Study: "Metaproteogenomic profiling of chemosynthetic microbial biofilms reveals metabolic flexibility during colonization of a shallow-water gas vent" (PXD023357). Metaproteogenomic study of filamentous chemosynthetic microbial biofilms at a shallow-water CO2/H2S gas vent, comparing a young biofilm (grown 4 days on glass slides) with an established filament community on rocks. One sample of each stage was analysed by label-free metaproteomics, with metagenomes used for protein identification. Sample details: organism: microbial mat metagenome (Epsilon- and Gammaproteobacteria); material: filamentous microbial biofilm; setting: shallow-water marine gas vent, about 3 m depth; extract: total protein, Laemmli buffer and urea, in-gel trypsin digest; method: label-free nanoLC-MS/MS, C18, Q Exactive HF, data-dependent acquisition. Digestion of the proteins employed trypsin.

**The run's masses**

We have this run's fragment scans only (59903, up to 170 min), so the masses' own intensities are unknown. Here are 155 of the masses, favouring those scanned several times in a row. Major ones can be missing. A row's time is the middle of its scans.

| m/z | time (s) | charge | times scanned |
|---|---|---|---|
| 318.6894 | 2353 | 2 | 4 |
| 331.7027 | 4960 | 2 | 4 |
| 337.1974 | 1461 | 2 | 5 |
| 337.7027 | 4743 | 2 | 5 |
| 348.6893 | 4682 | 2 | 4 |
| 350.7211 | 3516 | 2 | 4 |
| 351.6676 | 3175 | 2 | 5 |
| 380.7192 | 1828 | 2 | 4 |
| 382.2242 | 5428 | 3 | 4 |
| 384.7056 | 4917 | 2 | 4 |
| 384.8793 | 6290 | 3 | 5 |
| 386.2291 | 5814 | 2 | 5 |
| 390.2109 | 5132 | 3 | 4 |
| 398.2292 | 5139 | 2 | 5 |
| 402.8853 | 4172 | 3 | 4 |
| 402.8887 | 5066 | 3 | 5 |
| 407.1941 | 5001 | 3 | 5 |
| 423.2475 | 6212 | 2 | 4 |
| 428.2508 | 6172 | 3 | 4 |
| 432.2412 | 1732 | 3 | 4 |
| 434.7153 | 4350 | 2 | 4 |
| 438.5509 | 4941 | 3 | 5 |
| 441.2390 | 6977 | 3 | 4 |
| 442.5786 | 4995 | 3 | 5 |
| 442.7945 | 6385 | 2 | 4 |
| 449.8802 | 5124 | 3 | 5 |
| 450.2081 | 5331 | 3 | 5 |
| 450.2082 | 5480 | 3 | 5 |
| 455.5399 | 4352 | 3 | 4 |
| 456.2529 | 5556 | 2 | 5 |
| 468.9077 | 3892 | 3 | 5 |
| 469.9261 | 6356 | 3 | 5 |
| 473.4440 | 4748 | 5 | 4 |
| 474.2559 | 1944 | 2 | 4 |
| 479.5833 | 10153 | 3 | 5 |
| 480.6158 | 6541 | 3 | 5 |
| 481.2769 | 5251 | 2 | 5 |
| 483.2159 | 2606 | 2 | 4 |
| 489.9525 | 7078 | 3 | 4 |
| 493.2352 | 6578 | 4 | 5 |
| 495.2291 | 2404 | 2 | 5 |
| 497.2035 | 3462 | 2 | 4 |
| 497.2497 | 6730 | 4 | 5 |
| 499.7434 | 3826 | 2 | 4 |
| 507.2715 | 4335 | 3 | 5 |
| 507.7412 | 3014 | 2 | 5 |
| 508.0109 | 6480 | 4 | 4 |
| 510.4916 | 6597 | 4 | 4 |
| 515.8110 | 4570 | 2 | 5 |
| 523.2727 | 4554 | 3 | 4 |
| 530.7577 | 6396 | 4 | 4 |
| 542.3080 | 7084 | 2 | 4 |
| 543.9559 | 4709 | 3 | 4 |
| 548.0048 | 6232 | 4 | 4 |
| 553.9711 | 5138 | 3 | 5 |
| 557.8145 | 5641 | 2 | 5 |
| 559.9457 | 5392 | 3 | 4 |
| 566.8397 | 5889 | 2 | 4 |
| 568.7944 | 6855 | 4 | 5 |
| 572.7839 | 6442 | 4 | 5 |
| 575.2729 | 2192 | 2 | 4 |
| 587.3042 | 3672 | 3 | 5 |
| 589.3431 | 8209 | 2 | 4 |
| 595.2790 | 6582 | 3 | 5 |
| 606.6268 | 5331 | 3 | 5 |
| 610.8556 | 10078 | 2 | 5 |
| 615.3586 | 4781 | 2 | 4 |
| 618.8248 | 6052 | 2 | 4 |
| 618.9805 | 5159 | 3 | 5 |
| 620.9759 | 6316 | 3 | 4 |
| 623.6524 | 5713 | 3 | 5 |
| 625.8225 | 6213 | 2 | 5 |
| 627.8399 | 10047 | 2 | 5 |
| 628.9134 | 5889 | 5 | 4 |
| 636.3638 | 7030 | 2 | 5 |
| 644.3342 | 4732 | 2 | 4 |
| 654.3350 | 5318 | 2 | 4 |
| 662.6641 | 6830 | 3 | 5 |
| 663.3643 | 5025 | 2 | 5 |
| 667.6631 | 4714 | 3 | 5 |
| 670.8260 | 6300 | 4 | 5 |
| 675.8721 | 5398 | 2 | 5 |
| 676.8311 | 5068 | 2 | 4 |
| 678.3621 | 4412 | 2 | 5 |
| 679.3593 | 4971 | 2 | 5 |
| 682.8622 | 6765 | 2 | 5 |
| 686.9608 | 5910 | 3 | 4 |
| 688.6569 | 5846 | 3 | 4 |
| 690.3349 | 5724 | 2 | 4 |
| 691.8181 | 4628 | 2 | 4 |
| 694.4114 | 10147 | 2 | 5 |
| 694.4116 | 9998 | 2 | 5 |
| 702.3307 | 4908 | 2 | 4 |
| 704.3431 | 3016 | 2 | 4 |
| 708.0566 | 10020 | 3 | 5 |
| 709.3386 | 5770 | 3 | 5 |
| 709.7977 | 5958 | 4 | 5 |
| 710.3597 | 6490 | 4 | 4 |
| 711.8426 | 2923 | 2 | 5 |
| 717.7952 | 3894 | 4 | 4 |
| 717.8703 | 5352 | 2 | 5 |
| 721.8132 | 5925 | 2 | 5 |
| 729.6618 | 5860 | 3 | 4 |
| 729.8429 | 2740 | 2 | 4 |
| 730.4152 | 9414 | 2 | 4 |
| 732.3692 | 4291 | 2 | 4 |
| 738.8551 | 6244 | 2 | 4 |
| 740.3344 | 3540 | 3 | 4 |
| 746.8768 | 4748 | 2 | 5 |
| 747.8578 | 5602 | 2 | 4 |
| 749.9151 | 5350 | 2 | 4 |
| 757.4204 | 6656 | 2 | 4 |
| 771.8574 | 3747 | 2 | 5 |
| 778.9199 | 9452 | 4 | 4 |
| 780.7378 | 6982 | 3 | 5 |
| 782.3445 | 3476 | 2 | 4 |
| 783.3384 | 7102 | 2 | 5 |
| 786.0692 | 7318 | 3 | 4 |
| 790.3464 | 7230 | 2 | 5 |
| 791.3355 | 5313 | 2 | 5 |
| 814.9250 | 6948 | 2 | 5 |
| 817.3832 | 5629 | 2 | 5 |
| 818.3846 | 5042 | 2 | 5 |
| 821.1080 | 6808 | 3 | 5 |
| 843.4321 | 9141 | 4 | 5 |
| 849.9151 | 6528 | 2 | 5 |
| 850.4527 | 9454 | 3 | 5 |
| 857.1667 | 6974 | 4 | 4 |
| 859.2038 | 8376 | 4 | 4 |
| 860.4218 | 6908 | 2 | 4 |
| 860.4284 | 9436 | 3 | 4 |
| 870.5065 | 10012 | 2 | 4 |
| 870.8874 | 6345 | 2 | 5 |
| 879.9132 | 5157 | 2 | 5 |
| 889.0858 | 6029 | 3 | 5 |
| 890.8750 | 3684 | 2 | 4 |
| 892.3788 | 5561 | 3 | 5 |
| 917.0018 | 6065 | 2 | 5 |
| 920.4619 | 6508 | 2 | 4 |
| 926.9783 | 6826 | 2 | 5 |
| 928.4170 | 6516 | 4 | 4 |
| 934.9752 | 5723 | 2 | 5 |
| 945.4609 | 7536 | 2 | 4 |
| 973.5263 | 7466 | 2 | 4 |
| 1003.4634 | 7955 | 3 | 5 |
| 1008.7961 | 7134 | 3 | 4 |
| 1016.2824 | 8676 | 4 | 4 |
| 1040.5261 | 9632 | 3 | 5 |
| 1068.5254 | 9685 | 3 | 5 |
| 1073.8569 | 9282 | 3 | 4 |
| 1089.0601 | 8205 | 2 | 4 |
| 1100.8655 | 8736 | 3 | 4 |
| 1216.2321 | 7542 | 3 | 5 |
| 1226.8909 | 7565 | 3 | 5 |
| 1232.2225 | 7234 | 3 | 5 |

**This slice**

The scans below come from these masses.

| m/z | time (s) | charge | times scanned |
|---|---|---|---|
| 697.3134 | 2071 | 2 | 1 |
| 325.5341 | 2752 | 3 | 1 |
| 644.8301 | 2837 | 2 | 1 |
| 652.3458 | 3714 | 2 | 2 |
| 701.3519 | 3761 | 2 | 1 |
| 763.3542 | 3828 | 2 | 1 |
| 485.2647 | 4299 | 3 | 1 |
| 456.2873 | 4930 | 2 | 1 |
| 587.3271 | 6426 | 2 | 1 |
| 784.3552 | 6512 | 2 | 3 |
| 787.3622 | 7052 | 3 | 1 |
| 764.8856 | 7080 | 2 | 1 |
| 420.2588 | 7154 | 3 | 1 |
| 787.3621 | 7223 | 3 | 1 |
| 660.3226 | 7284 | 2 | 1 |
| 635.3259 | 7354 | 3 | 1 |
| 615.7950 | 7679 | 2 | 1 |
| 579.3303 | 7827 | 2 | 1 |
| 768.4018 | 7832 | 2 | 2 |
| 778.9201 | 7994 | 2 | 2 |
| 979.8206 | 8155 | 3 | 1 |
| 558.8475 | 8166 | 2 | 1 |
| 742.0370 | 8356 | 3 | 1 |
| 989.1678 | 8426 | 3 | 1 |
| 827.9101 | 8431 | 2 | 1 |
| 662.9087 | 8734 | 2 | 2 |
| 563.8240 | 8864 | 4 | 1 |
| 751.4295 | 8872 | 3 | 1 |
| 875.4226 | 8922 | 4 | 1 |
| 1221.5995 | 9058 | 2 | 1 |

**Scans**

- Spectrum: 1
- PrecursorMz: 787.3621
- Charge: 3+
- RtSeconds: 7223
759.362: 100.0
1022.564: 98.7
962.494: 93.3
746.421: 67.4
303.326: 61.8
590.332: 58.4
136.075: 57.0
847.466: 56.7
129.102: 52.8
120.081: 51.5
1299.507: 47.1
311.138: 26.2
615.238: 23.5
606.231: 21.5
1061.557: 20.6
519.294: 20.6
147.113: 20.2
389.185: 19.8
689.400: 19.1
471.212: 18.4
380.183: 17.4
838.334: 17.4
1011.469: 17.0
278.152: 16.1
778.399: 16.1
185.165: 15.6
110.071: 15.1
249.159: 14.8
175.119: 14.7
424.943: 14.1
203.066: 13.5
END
Fragment ions:
147.113 → y1 +K
278.152 → y2 +M
519.294 → y4 +LQ
590.332 → y5 +A
689.400 → y6 +V
746.421 → y7 +G
847.466 → y8 +T
962.494 → y9 +D
1061.557 → y10 +V
471.212 → b3 +WFH
838.334 → b6 +YGM[Oxidation]
1299.507 → b11
129.102 → y1-H2O
389.185 → y3-NH3
203.066 → internal-SD
110.071 → Imm-H
120.081 → Imm-F
136.075 → Imm-Y
Interpretation: WFHYGM[Oxidation]TSSDAVDTGVALQMK
Match confidence: 99%

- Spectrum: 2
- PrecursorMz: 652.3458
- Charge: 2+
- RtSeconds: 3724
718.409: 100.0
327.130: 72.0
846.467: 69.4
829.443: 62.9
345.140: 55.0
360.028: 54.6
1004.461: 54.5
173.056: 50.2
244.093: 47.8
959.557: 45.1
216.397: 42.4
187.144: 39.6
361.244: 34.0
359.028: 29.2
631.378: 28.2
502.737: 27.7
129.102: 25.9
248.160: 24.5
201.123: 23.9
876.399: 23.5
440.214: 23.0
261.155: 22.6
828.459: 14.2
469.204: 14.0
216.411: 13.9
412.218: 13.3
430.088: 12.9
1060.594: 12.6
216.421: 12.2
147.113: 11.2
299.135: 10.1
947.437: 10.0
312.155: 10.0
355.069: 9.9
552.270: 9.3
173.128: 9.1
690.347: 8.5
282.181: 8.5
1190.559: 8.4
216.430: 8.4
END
Fragment ions:
147.113 → y1 +K
248.160 → y2 +T
361.244 → y3 +L
959.557 → y8
1060.594 → y9 +T
244.093 → b2 +EN
345.140 → b3 +T
129.102 → y1-H2O
327.130 → b3-H2O
Interpretation: ENTREVDVLTK
Match confidence: 35%

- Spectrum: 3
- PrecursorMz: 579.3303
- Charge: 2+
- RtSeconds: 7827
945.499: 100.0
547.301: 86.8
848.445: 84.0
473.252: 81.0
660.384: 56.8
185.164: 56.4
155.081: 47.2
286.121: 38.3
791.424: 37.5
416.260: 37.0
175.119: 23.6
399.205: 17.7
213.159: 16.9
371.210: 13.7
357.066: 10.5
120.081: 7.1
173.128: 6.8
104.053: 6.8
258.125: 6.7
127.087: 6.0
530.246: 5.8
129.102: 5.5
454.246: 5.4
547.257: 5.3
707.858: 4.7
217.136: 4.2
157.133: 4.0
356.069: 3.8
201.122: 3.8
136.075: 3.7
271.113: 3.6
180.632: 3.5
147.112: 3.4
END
Fragment ions:
175.119 → y1 +R
416.260 → y4 +GAL
547.301 → y5 +M
660.384 → y6 +I
791.424 → y7 +M
848.445 → y8 +G
945.499 → y9 +P
473.252 → y9 2+
213.159 → b2 +IV
185.164 → a2
127.087 → internal-PG-CO
155.081 → internal-PG
286.121 → internal-PGM
399.205 → internal-PGMI
530.246 → internal-PGMIM
104.053 → Imm-M
Interpretation: IVPGMIMGALR
Match confidence: 80%
Next best: IVPGMLMGALR - 20%

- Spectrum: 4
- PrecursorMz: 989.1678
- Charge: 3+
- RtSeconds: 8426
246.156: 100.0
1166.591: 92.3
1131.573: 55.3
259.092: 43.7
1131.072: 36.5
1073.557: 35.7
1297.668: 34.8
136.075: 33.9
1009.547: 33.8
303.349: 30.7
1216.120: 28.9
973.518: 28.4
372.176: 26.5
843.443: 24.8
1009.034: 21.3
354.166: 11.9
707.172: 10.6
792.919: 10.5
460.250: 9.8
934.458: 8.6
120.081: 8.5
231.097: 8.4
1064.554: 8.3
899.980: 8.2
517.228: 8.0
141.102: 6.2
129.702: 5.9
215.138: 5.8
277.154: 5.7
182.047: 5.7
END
Fragment ions: none
Interpretation: no reliable match

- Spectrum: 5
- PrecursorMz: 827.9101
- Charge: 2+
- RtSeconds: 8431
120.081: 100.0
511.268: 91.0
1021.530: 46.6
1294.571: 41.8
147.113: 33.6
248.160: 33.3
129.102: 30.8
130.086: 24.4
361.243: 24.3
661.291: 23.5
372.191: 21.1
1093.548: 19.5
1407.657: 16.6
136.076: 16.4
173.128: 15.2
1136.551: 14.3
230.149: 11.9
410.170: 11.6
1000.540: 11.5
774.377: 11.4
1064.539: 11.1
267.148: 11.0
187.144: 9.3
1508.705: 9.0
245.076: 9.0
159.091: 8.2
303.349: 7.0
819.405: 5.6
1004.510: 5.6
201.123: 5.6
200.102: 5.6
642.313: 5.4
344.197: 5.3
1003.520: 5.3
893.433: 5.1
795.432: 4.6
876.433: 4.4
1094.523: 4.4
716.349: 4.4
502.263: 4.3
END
Fragment ions:
147.113 → y1 +K
248.160 → y2 +T
361.243 → y3 +L
795.432 → y6 +RYD
1021.530 → y8 +PE
511.268 → y8 2+
1136.551 → y9 +D
642.313 → y10 2+ +F
372.191 → b3 +[Gln->pyro-Glu]-QLF
1294.571 → b10
1407.657 → b11 +L
1508.705 → b12 +T
129.102 → y1-H2O
130.086 → y1-NH3
230.149 → y2-H2O
1003.520 → y8-H2O
1004.510 → y8-NH3
502.263 → y8-H2O 2+
344.197 → a3
410.170 → internal-FFD
661.291 → internal-PERYD
774.377 → internal-PERYDL
120.081 → Imm-F
136.076 → Imm-Y
Interpretation: [Gln->pyro-Glu]-QLFFDPERYDLTK
Match confidence: 99%

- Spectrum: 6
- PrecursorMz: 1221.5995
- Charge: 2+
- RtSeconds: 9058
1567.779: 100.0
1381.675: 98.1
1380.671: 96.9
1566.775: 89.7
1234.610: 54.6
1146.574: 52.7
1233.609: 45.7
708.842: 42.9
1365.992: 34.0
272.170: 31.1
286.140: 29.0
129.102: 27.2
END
Fragment ions:
272.170 → y2 +PR
1146.574 → y10
1233.609 → y11 +S
1380.671 → y12 +F
1566.775 → y14 +SV
286.140 → b3 +GDL
1234.610 → y11 iso1
1381.675 → y12 iso1
1567.779 → y14 iso1
Interpretation: GDLFVDDISVFSPDGDIYTLPR via the M+1 peak
Match confidence: 90%

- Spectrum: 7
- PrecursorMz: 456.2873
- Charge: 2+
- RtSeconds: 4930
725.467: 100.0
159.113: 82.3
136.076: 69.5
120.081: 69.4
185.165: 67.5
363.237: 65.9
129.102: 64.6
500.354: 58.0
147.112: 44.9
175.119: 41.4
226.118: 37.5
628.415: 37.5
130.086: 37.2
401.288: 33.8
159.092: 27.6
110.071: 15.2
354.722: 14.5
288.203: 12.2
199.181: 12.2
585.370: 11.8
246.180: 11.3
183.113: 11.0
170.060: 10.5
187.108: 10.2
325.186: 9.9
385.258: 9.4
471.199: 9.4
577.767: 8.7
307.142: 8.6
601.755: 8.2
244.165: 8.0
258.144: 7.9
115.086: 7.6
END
Fragment ions:
175.119 → y1 +R
288.203 → y2 +I
401.288 → y3 +I
500.354 → y4 +V
628.415 → y5 +Q
725.467 → y6 +P
363.237 → y6 2+
187.108 → b2 +SV
354.722 → y6-NH3 2+
159.113 → a2
226.118 → internal-PQ
325.186 → internal-VPQ
Interpretation: SVPQVIIR
Match confidence: 95%

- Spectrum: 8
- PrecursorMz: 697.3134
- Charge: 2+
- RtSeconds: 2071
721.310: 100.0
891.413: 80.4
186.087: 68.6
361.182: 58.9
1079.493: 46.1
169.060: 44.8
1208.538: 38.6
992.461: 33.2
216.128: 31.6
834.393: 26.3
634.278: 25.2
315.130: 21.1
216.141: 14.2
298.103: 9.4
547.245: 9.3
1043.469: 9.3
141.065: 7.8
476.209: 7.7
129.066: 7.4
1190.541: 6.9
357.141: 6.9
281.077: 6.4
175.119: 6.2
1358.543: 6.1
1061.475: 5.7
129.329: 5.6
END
Fragment ions:
175.119 → y1 +R
361.182 → y3 +GE
476.209 → y4 +D
547.245 → y5 +A
634.278 → y6 +S
721.310 → y7 +S
834.393 → y8 +I
891.413 → y9 +G
992.461 → y10 +T
1079.493 → y11 +S
1208.538 → y12 +E
186.087 → b2 +GQ
315.130 → b3 +E
1061.475 → y11-H2O
169.060 → b2-NH3
298.103 → b3-NH3
Interpretation: GQESTGISSADGER
Match confidence: 99%

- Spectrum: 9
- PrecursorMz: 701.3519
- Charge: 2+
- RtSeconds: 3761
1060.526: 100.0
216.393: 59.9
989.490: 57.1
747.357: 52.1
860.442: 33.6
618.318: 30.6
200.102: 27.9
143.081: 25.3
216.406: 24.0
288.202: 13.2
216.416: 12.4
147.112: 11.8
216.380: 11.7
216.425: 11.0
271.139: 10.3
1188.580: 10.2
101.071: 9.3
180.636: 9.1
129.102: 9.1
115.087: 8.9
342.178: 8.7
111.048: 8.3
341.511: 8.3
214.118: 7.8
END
Fragment ions:
618.318 → y5
747.357 → y6 +E
860.442 → y7 +L
989.490 → y8 +E
1060.526 → y9 +A
1188.580 → y10 +Q
143.081 → b2 +AA
214.118 → b3 +A
342.178 → b4 +Q
115.087 → a2
200.102 → internal-AQ
271.139 → internal-AAQ
101.071 → Imm-Q
Interpretation: AAAQAELEQEVSR
Match confidence: 99%

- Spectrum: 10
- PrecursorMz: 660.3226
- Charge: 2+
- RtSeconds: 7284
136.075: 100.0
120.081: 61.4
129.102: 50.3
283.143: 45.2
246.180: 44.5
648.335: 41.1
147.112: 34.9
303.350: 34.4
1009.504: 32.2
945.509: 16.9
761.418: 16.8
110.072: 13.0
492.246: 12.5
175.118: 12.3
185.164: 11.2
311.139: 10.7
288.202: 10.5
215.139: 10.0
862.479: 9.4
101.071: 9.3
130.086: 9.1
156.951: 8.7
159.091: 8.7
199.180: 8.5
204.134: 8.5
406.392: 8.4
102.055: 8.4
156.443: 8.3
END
Fragment ions:
147.112 → y1 +K
246.180 → y2 +V
492.246 → y4 +MD
648.335 → y6 +GV
761.418 → y7 +L
1009.504 → y9 +TM[Oxidation]
311.139 → b2 +YF
129.102 → y1-H2O
130.086 → y1-NH3
945.509 → y9-CH4SO
283.143 → a2
120.081 → Imm-F
136.075 → Imm-Y
Interpretation: YFTM[Oxidation]LGVMDVK
Match confidence: 99%

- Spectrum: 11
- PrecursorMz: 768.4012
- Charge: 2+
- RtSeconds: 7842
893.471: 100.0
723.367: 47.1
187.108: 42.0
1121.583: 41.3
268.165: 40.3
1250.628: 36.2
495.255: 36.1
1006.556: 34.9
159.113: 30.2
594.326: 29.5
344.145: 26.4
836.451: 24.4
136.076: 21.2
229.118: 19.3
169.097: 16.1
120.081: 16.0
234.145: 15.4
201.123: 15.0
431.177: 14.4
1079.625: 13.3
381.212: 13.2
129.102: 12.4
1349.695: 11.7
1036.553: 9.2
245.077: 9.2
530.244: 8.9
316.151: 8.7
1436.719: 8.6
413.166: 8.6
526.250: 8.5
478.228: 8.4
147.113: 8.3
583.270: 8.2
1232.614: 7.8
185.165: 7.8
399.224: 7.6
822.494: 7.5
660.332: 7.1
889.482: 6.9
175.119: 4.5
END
Fragment ions:
147.113 → y1 +K
234.145 → y2 +S
381.212 → y3 +F
495.255 → y4 +N
594.326 → y5 +V
723.367 → y6 +E
836.451 → y7 +I
893.471 → y8 +G
1006.556 → y9 +L
1121.583 → y10 +D
1250.628 → y11 +E
1349.695 → y12 +V
1436.719 → y13 +S
187.108 → b2 +VS
530.244 → b5 +VED
129.102 → y1-H2O
478.228 → y4-NH3
1232.614 → y11-H2O
169.097 → b2-H2O
268.165 → b3-H2O
159.113 → a2
201.123 → internal-VE-CO
229.118 → internal-VE
245.077 → internal-ED
316.151 → internal-SVE
344.145 → internal-VED
399.224 → internal-DLGI
431.177 → internal-SVED
120.081 → Imm-F
Interpretation: VSVEDLGIEVNFSK
Match confidence: 99%

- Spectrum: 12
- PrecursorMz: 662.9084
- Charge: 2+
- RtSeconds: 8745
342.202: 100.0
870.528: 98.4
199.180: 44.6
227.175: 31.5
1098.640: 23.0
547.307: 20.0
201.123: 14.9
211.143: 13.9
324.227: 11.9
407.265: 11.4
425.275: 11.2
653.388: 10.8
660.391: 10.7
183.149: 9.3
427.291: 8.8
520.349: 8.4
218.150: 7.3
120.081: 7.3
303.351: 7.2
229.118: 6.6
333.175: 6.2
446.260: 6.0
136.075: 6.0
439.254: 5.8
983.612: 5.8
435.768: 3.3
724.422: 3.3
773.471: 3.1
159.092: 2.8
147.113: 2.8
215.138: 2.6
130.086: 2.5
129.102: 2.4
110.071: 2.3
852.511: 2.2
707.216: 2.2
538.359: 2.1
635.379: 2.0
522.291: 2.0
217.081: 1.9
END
Fragment ions:
147.113 → y1 +K
218.150 → y2 +A
333.175 → y3 +D
446.260 → y4 +I
547.307 → y5 +T
660.391 → y6 +I
773.471 → y7 +L
870.528 → y8 +P
435.768 → y8 2+
983.612 → y9 +I
1098.640 → y10 +D
227.175 → b2 +LL
342.202 → b3 +D
129.102 → y1-H2O
130.086 → y1-NH3
201.123 → y2-NH3
852.511 → y8-H2O
199.180 → a2
183.149 → internal-IP-CO
211.143 → internal-IP
215.138 → internal-IT
229.118 → internal-LD
324.227 → internal-IPL
425.275 → internal-PLIT
439.254 → internal-LDIP
538.359 → internal-PLITI
653.388 → internal-PLITID
Interpretation: LLDIPLITIDAK
Match confidence: 99%

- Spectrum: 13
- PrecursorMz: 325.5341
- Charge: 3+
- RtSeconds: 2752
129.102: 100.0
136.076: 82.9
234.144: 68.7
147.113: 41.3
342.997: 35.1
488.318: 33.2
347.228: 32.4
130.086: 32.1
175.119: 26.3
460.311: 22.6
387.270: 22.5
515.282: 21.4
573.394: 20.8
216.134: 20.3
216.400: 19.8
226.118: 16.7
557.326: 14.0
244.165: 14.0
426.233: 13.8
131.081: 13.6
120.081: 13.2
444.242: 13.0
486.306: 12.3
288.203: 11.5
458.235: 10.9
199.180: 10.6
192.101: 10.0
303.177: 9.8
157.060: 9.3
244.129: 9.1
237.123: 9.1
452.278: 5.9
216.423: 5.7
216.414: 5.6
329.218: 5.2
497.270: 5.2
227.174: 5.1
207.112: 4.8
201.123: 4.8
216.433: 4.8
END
Fragment ions:
147.113 → y1 +K
234.144 → y2 +S
347.228 → y3 +I
460.311 → y4 +I
573.394 → y5 +L
452.278 → y8 2+ +SDK
515.282 → b5
129.102 → y1-H2O
130.086 → y1-NH3
216.134 → y2-H2O
329.218 → y3-H2O
497.270 → b5-H2O
131.081 → a2
444.242 → internal-SDKL
Interpretation: ASDKLIISK
Match confidence: 99%

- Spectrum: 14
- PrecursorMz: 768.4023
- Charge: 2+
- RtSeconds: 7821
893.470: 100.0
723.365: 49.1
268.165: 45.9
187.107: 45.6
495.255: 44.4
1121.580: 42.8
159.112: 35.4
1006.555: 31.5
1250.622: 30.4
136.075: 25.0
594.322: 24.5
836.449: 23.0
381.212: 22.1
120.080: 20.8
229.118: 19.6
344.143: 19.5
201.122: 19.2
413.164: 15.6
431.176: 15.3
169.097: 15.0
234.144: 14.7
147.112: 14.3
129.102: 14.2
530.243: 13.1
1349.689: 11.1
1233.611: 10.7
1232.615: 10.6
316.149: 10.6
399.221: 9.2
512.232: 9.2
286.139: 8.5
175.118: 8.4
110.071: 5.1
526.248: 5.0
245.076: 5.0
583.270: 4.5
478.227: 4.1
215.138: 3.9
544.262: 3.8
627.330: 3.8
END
Same precursor as scan 11 and at about the same time. Shared peaks include scan 11's y5, y6, y7, y8, y9, y10, y11 and y12.
Fragment ions:
147.112 → y1 +K
234.144 → y2 +S
381.212 → y3 +F
495.255 → y4 +N
594.322 → y5 +V
723.365 → y6 +E
836.449 → y7 +I
893.470 → y8 +G
1006.555 → y9 +L
1121.580 → y10 +D
1250.622 → y11 +E
1349.689 → y12 +V
187.107 → b2 +VS
530.243 → b5 +VED
129.102 → y1-H2O
478.227 → y4-NH3
1232.615 → y11-H2O
169.097 → b2-H2O
268.165 → b3-H2O
512.232 → b5-H2O
159.112 → a2
201.122 → internal-VE-CO
229.118 → internal-VE
245.076 → internal-ED
286.139 → internal-DLG
316.149 → internal-SVE
344.143 → internal-VED
399.221 → internal-DLGI
431.176 → internal-SVED
120.080 → Imm-F
1233.611 → y11-H2O iso1
Interpretation: VSVEDLGIEVNFSK
Match confidence: 99%

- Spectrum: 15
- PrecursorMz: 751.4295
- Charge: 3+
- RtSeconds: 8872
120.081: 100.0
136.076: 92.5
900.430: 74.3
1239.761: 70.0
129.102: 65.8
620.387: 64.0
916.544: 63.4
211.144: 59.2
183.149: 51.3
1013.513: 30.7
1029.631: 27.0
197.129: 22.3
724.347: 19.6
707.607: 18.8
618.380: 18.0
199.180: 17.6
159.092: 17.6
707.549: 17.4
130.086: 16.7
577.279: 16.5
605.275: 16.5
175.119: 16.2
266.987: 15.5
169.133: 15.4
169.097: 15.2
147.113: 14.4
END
Fragment ions:
147.113 → y1 +K
618.380 → y5
916.544 → y8 +NAI
1029.631 → y9 +L
1239.761 → y11 +PL
620.387 → y11 2+
900.430 → b8
1013.513 → b9 +I
129.102 → y1-H2O
130.086 → y1-NH3
Interpretation: EGVEKDELIPLLNAILETKK
Match confidence: 90%

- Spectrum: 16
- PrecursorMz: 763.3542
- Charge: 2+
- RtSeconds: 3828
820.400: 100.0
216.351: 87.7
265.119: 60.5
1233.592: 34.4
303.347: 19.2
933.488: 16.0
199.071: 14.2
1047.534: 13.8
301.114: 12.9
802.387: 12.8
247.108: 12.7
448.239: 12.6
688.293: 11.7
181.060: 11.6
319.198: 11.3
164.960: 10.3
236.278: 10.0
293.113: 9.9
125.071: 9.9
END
Fragment ions:
319.198 → y3 +TAK
448.239 → y4 +E
820.400 → y8
933.488 → y9 +L
1047.534 → y10 +N
1233.592 → y12 +AD
293.113 → b2 +EY
802.387 → y8-H2O
688.293 → b6-H2O
265.119 → a2
301.114 → internal-ADN
Interpretation: EYADNLGTDVETAK
Match confidence: 90%

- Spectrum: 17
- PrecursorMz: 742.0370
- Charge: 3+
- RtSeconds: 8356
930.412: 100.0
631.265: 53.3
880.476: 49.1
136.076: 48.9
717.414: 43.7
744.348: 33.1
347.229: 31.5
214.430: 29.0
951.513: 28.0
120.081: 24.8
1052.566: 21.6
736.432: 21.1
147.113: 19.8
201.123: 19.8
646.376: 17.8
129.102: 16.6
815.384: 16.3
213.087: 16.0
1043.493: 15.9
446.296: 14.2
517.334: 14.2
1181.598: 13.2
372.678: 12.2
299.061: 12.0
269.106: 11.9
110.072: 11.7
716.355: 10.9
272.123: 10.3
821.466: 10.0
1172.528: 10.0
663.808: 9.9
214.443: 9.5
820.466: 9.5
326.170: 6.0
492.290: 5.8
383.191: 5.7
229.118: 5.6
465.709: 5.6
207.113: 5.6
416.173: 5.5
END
Fragment ions:
147.113 → y1 +K
347.229 → y3 +TV
446.296 → y4 +V
517.334 → y5 +A
646.376 → y6 +E
717.414 → y7 +A
880.476 → y8 +Y
951.513 → y9 +A
1052.566 → y10 +T
1181.598 → y11 +E
269.106 → b2 +HM
416.173 → b3 +F
631.265 → b5 +TN
744.348 → b6 +L
372.678 → b6 2+
815.384 → b7 +A
930.412 → b8 +D
465.709 → b8 2+
1043.493 → b9 +I
1172.528 → b10 +E
129.102 → y1-H2O
663.808 → b12-H2O 2+
716.355 → a6
201.123 → internal-VT
229.118 → internal-DI
272.123 → internal-AEA
110.072 → Imm-H
120.081 → Imm-F
136.076 → Imm-Y
Interpretation: HMFTNLADIETAYAEAVTVK
Match confidence: 99%

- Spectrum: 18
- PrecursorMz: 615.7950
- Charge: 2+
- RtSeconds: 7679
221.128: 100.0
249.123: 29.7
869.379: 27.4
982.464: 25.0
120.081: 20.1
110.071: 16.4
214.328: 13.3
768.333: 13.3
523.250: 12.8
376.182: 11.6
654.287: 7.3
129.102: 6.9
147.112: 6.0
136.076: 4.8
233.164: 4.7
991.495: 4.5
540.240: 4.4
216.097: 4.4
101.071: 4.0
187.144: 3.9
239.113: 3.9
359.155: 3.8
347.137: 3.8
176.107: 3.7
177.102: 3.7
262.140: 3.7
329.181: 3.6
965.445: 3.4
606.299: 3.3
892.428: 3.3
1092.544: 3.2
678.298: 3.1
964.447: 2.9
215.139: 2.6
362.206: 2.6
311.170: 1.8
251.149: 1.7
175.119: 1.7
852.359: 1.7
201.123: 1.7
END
Fragment ions:
147.112 → y1 +K
262.140 → y2 +D
376.182 → y3 +N
523.250 → y4 +F
654.287 → y5 +M
768.333 → y6 +N
869.379 → y7 +T
982.464 → y8 +L
249.123 → b2 +TF
362.206 → b3 +L
129.102 → y1-H2O
359.155 → y3-NH3
852.359 → y7-NH3
964.447 → y8-H2O
965.445 → y8-NH3
221.128 → a2
187.144 → internal-LT-CO
215.139 → internal-LT
216.097 → internal-TN
311.170 → internal-LTN-H2O
329.181 → internal-LTN
347.137 → internal-TNM
120.081 → Imm-F
Interpretation: TFLTNMFNDK
Match confidence: 99%

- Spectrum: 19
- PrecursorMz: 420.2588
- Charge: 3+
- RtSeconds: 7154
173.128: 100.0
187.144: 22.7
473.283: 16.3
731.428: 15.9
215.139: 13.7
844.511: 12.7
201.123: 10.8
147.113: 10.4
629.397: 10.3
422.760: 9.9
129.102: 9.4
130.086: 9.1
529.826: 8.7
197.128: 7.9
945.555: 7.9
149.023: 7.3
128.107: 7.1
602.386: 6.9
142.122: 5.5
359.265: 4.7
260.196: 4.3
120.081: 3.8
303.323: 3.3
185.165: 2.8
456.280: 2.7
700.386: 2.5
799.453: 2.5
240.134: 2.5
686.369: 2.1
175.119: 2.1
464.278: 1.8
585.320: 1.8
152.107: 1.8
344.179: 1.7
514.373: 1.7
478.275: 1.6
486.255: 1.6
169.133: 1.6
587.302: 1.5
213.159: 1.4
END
Fragment ions:
147.113 → y1 +K
260.196 → y2 +L
359.265 → y3 +V
602.386 → y5 +KD
731.428 → y6 +E
844.511 → y7 +L
422.760 → y7 2+
945.555 → y8 +T
473.283 → y8 2+
529.826 → y9 2+ +I
201.123 → b2 +SI
129.102 → y1-H2O
130.086 → y1-NH3
456.280 → y4-H2O
464.278 → y8-H2O 2+
173.128 → a2
185.165 → internal-VL-CO
187.144 → internal-IT-CO
197.128 → internal-IT-H2O
213.159 → internal-VL
215.139 → internal-IT
344.179 → internal-TLE
486.255 → internal-LEKD
Interpretation: SIITLEKDVLK
Match confidence: 99%

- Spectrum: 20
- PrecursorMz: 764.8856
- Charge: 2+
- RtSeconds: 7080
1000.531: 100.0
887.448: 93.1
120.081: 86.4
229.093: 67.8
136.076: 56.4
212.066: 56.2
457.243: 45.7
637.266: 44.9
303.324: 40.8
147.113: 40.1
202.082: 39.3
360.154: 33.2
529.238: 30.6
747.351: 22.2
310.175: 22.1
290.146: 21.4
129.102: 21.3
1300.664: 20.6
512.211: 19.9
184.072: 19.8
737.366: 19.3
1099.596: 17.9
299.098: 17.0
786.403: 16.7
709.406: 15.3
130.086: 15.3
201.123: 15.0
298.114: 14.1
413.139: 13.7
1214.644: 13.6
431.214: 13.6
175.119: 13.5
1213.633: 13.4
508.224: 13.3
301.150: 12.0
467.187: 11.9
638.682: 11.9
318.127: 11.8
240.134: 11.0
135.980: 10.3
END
Fragment ions:
147.113 → y1 +K
310.175 → y2 +Y
457.243 → y3 +F
786.403 → y6 +TDI
887.448 → y7 +T
1000.531 → y8 +I
1099.596 → y9 +V
1213.633 → y10 +N
1300.664 → y11 +S
229.093 → b2 +NN
529.238 → b5 +SNV
129.102 → y1-H2O
130.086 → y1-NH3
212.066 → b2-NH3
298.114 → b3-H2O
299.098 → b3-NH3
413.139 → b4-NH3
512.211 → b5-NH3
184.072 → internal-NS-H2O
202.082 → internal-NS
301.150 → internal-SNV
318.127 → internal-TTD
431.214 → internal-ITTD
120.081 → Imm-F
136.076 → Imm-Y
1214.644 → y10 iso1
Interpretation: NNSNVITTDIFYK
Match confidence: 99%

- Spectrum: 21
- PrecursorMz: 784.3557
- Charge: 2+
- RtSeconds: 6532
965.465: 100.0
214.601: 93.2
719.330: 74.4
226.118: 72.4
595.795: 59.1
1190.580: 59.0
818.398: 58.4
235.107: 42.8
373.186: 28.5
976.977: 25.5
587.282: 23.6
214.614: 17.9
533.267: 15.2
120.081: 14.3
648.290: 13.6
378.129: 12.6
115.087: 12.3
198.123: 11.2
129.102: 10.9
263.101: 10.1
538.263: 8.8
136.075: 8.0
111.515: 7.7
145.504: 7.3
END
Fragment ions:
533.267 → y5
648.290 → y6 +D
719.330 → y7 +A
818.398 → y8 +V
965.465 → y9 +F
1190.580 → y11 +PQ
595.795 → y11 2+
263.101 → b2 +DF
378.129 → b3 +D
538.263 → y10-H2O 2+
587.282 → y11-NH3 2+
235.107 → a2
198.123 → internal-PQ-CO
226.118 → internal-PQ
373.186 → internal-PQF
120.081 → Imm-F
Interpretation: DFDPQFVADETAGR
Match confidence: 99%

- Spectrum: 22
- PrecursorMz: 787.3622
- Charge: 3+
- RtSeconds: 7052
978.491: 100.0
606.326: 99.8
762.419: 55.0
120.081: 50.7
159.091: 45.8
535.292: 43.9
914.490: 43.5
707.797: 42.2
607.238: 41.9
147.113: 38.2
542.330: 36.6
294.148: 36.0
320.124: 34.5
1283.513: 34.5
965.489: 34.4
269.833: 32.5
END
Fragment ions:
147.113 → y1 +K
294.148 → y2 +M[Oxidation]
535.292 → y4 +LQ
606.326 → y5 +A
762.419 → y7 +GV
978.491 → y9 +DT
1283.513 → b11
542.330 → y5-CH4SO
914.490 → y9-CH4SO
120.081 → Imm-F
159.091 → Imm-W
Interpretation: WFHYGMTSSDAVDTGVALQM[Oxidation]K
Match confidence: 90%

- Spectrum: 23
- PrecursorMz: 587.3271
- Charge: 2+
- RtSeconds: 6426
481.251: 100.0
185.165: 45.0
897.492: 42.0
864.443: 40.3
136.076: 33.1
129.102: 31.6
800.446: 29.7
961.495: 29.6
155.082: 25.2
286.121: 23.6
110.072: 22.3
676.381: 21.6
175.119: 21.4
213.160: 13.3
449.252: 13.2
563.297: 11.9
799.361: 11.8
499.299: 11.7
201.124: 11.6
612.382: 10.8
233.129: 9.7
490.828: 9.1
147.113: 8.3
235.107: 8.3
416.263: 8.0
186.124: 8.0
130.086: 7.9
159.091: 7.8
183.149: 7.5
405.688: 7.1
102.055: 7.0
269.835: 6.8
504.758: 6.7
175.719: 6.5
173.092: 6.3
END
Fragment ions:
175.119 → y1 +R
416.263 → y4 +GAL
563.297 → y5 +M[Oxidation]
676.381 → y6 +I
864.443 → y8 +GM
961.495 → y9 +P
481.251 → y9 2+
213.160 → b2 +IV
499.299 → y5-CH4SO
612.382 → y6-CH4SO
800.446 → y8-CH4SO
897.492 → y9-CH4SO
449.252 → y9-CH4SO 2+
185.165 → a2
155.082 → internal-PG
286.121 → internal-PGM
Interpretation: IVPGMIM[Oxidation]GALR
Match confidence: 80%
Next best: IVPGMLM[Oxidation]GALR - 20%

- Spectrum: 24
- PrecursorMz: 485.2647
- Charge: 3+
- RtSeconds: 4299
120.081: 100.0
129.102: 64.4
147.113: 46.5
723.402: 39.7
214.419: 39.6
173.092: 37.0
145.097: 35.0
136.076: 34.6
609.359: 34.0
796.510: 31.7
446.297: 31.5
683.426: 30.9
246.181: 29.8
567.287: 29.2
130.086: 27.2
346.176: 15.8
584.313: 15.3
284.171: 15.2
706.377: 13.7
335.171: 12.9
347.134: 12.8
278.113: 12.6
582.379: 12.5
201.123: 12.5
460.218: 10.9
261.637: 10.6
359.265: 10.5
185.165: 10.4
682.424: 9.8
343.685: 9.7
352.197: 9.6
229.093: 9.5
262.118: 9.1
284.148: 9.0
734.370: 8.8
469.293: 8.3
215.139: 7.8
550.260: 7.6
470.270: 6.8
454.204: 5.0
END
Fragment ions:
147.113 → y1 +K
246.181 → y2 +V
359.265 → y3 +L
446.297 → y4 +S
609.359 → y5 +Y
723.402 → y6 +N
470.270 → b4
584.313 → b5 +N
129.102 → y1-H2O
130.086 → y1-NH3
215.139 → y4-NH3 2+
706.377 → y6-NH3
567.287 → b5-NH3
284.148 → b5-NH3 2+
201.123 → internal-SL
229.093 → internal-NN
262.118 → internal-NF
278.113 → internal-NY
120.081 → Imm-F
136.076 → Imm-Y
Interpretation: IKNNNFNYSLVK
Match confidence: 99%

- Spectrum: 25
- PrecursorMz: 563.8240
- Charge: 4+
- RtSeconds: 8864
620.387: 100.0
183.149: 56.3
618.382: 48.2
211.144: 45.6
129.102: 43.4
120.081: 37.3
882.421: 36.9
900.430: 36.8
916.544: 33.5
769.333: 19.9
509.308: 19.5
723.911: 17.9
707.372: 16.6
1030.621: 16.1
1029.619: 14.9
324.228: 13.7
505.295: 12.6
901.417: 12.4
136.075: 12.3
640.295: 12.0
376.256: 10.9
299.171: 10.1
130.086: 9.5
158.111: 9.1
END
Same neutral mass as scan 15, at another charge and at about the same time. The peaks in common include that scan's b8, y5, y8, y9 and y11 2+.
Fragment ions:
376.256 → y3 +TKK
505.295 → y4 +E
618.382 → y5 +L
916.544 → y8 +NAI
1029.619 → y9 +L
620.387 → y11 2+ +PL
900.430 → b8
129.102 → y1-H2O
130.086 → y1-NH3
640.295 → b6-H2O
769.333 → b7-H2O
882.421 → b8-H2O
183.149 → internal-IP-CO
211.144 → internal-IP
299.171 → internal-LNA
324.228 → internal-LIP
509.308 → internal-PLLNA
1030.621 → y9 iso1
Interpretation: EGVEKDELIPLLNAILETKK
Match confidence: 90%

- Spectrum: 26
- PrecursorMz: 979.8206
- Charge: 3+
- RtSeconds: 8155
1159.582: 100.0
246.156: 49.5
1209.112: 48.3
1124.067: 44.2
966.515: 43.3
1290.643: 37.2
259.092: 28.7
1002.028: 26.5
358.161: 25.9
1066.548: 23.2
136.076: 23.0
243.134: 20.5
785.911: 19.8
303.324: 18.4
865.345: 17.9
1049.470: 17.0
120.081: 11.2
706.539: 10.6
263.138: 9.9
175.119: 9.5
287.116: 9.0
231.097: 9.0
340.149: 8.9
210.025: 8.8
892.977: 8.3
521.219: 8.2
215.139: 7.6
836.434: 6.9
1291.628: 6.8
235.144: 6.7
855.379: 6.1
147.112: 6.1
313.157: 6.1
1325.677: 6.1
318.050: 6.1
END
Fragment ions:
175.119 → y1 +R
246.156 → y2 +A
785.911 → y15 2+
836.434 → y16 2+ +T
892.977 → y17 2+ +L
966.515 → y18 2+ +F
1002.028 → y19 2+ +A
1066.548 → y20 2+ +E
1124.067 → y21 2+ +D
1159.582 → y22 2+ +A
1209.112 → y23 2+ +V
1290.643 → y24 2+ +Y
259.092 → b2 +EE
358.161 → b3 +V
521.219 → b4 +Y
340.149 → b3-H2O
231.097 → a2
215.139 → internal-LT
235.144 → internal-VY-CO
243.134 → internal-EI
263.138 → internal-VY
120.081 → Imm-F
136.076 → Imm-Y
Interpretation: EEVYVADEAFLTGTAAEITPVRDVDAR
Match confidence: 99%

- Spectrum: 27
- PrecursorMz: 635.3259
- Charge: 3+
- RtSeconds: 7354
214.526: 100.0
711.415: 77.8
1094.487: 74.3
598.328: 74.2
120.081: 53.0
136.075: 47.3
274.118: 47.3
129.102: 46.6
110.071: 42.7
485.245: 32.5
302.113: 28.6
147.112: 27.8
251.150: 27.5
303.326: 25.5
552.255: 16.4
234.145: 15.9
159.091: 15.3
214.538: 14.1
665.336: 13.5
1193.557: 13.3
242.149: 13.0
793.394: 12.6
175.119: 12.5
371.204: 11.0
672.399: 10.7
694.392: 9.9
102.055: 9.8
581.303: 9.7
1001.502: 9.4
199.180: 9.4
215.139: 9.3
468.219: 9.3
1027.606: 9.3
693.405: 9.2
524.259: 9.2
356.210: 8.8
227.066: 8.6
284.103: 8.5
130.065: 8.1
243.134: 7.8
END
Fragment ions:
147.112 → y1 +K
234.145 → y2 +S
371.204 → y3 +H
485.245 → y4 +N
598.328 → y5 +I
711.415 → y6 +I
356.210 → y6 2+
302.113 → b2 +DW
552.255 → b4 +LH
665.336 → b5 +L
793.394 → b6 +Q
1094.487 → b9 +EDG
1193.557 → b10 +V
129.102 → y1-H2O
468.219 → y4-NH3
581.303 → y5-NH3
693.405 → y6-H2O
694.392 → y6-NH3
284.103 → b2-H2O
274.118 → a2
524.259 → a4
242.149 → internal-LQ
251.150 → internal-LH
102.055 → Imm-E
110.071 → Imm-H
159.091 → Imm-W
Interpretation: DWLHLQEDGVIINHSK
Match confidence: 98%

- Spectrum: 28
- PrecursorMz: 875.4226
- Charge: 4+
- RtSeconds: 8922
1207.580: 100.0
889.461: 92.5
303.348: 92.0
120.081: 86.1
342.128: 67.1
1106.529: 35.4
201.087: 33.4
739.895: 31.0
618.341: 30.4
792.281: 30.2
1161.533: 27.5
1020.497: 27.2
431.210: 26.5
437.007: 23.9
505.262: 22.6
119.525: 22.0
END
Fragment ions:
505.262 → y5
618.341 → y6 +I
889.461 → y9 +GDV
1020.497 → y10 +M
201.087 → b2 +EA
431.210 → y4-NH3
1161.533 → y21-NH3 2+
342.128 → internal-PED
120.081 → Imm-F
Interpretation: EADPFILEPM[Oxidation]MKVEVEVPEDYMGDVIGDVSK via the M+1 peak
Match confidence: 25%
Next best: EADPFILEPMM[Oxidation]KVEVEVPEDYMGDVIGDVSK via the M+1 peak - 25%

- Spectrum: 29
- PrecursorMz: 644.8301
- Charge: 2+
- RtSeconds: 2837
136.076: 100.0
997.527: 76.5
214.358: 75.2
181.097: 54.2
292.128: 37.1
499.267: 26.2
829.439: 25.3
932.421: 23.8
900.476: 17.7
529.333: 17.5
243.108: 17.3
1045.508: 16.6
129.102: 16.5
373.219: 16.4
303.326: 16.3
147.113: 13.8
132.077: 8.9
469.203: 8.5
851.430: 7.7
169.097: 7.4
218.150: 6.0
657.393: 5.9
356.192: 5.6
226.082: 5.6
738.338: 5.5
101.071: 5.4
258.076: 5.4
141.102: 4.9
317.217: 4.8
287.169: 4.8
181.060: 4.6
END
Fragment ions:
147.113 → y1 +K
529.333 → y5
657.393 → y6 +Q
829.439 → y8 +GD
900.476 → y9 +A
997.527 → y10 +P
499.267 → y10 2+
292.128 → b2 +YQ
129.102 → y1-H2O
141.102 → internal-PA-CO
169.097 → internal-PA
469.203 → internal-PAGDQ
101.071 → Imm-Q
136.076 → Imm-Y
Interpretation: YQPAGDQPTAIK
Match confidence: 98%

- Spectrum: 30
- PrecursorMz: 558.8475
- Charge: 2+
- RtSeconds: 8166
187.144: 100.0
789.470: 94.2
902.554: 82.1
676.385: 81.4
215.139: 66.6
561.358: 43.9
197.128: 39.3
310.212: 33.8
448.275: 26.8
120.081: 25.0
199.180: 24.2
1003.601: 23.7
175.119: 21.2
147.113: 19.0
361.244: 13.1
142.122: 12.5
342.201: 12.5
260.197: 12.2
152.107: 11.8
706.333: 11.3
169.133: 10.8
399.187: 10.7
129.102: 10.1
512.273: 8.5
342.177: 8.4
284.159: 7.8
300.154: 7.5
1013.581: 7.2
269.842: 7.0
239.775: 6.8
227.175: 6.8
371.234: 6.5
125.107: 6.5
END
Fragment ions:
147.113 → y1 +K
260.197 → y2 +L
361.244 → y3 +T
448.275 → y4 +S
561.358 → y5 +I
676.385 → y6 +D
789.470 → y7 +L
902.554 → y8 +I
1003.601 → y9 +T
215.139 → b2 +LT
129.102 → y1-H2O
197.128 → b2-H2O
310.212 → b3-H2O
187.144 → a2
199.180 → internal-IL-CO
227.175 → internal-IL
342.201 → internal-ILD
Interpretation: LTILDISTLK
Match confidence: 99%

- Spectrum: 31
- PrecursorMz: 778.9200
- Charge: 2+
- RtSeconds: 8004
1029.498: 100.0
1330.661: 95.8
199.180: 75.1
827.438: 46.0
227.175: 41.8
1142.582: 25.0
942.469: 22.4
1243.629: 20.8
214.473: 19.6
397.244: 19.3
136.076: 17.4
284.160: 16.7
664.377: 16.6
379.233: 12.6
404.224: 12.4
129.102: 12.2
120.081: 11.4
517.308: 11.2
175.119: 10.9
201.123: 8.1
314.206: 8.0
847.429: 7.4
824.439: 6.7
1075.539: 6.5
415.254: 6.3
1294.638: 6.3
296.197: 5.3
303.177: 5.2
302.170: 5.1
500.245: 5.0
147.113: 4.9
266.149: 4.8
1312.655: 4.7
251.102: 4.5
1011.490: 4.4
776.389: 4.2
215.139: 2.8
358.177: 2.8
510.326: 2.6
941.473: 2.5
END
Fragment ions:
175.119 → y1 +R
303.177 → y2 +Q
404.224 → y3 +T
517.308 → y4 +L
664.377 → y5 +F
827.438 → y6 +Y
942.469 → y7 +D
1029.498 → y8 +S
1142.582 → y9 +I
1243.629 → y10 +T
1330.661 → y11 +S
227.175 → b2 +II
314.206 → b3 +S
415.254 → b4 +T
1011.490 → y8-H2O
1312.655 → y11-H2O
296.197 → b3-H2O
397.244 → b4-H2O
510.326 → b5-H2O
199.180 → a2
201.123 → internal-IS
215.139 → internal-TI
284.160 → internal-IST-H2O
302.170 → internal-IST
120.081 → Imm-F
136.076 → Imm-Y
Interpretation: IISTISDYFLTQR
Match confidence: 99%

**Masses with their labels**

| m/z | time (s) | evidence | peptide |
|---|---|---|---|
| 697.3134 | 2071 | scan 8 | GQESTGISSADGER |
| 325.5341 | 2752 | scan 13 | ASDKLIISK |
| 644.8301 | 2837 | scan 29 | YQPAGDQPTAIK |
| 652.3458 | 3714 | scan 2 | ENTREVDVLTK (only a guess) |
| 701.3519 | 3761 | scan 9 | AAAQAELEQEVSR |
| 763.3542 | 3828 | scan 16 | EYADNLGTDVETAK |
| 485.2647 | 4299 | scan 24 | IKNNNFNYSLVK |
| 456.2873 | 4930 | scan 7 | SVPQVIIR |
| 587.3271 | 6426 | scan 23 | IVPGMIM[Oxidation]GALR (I or L uncertain) |
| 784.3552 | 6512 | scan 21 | DFDPQFVADETAGR |
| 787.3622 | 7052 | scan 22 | WFHYGMTSSDAVDTGVALQM[Oxidation]K |
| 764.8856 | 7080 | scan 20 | NNSNVITTDIFYK |
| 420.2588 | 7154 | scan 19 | SIITLEKDVLK |
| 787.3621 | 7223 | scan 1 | WFHYGM[Oxidation]TSSDAVDTGVALQMK |
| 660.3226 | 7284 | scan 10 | YFTM[Oxidation]LGVMDVK |
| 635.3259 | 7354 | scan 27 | DWLHLQEDGVIINHSK |
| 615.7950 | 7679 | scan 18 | TFLTNMFNDK |
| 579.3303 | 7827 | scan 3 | IVPGMIMGALR (I or L uncertain) |
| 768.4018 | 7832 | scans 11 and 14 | VSVEDLGIEVNFSK |
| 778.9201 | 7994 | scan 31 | IISTISDYFLTQR |
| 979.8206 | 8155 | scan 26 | EEVYVADEAFLTGTAAEITPVRDVDAR |
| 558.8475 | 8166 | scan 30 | LTILDISTLK |
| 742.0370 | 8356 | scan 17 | HMFTNLADIETAYAEAVTVK |
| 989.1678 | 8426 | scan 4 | not assigned |
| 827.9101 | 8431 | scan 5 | [Gln->pyro-Glu]-QLFFDPERYDLTK |
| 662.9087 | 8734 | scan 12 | LLDIPLITIDAK |
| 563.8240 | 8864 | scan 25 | EGVEKDELIPLLNAILETKK |
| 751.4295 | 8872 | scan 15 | EGVEKDELIPLLNAILETKK |
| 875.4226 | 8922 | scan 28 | EADPFILEPM[Oxidation]MKVEVEVPEDYMGDVIGDVSK via the M+1 peak (only a guess) |
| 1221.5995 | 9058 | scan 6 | GDLFVDDISVFSPDGDIYTLPR via the M+1 peak |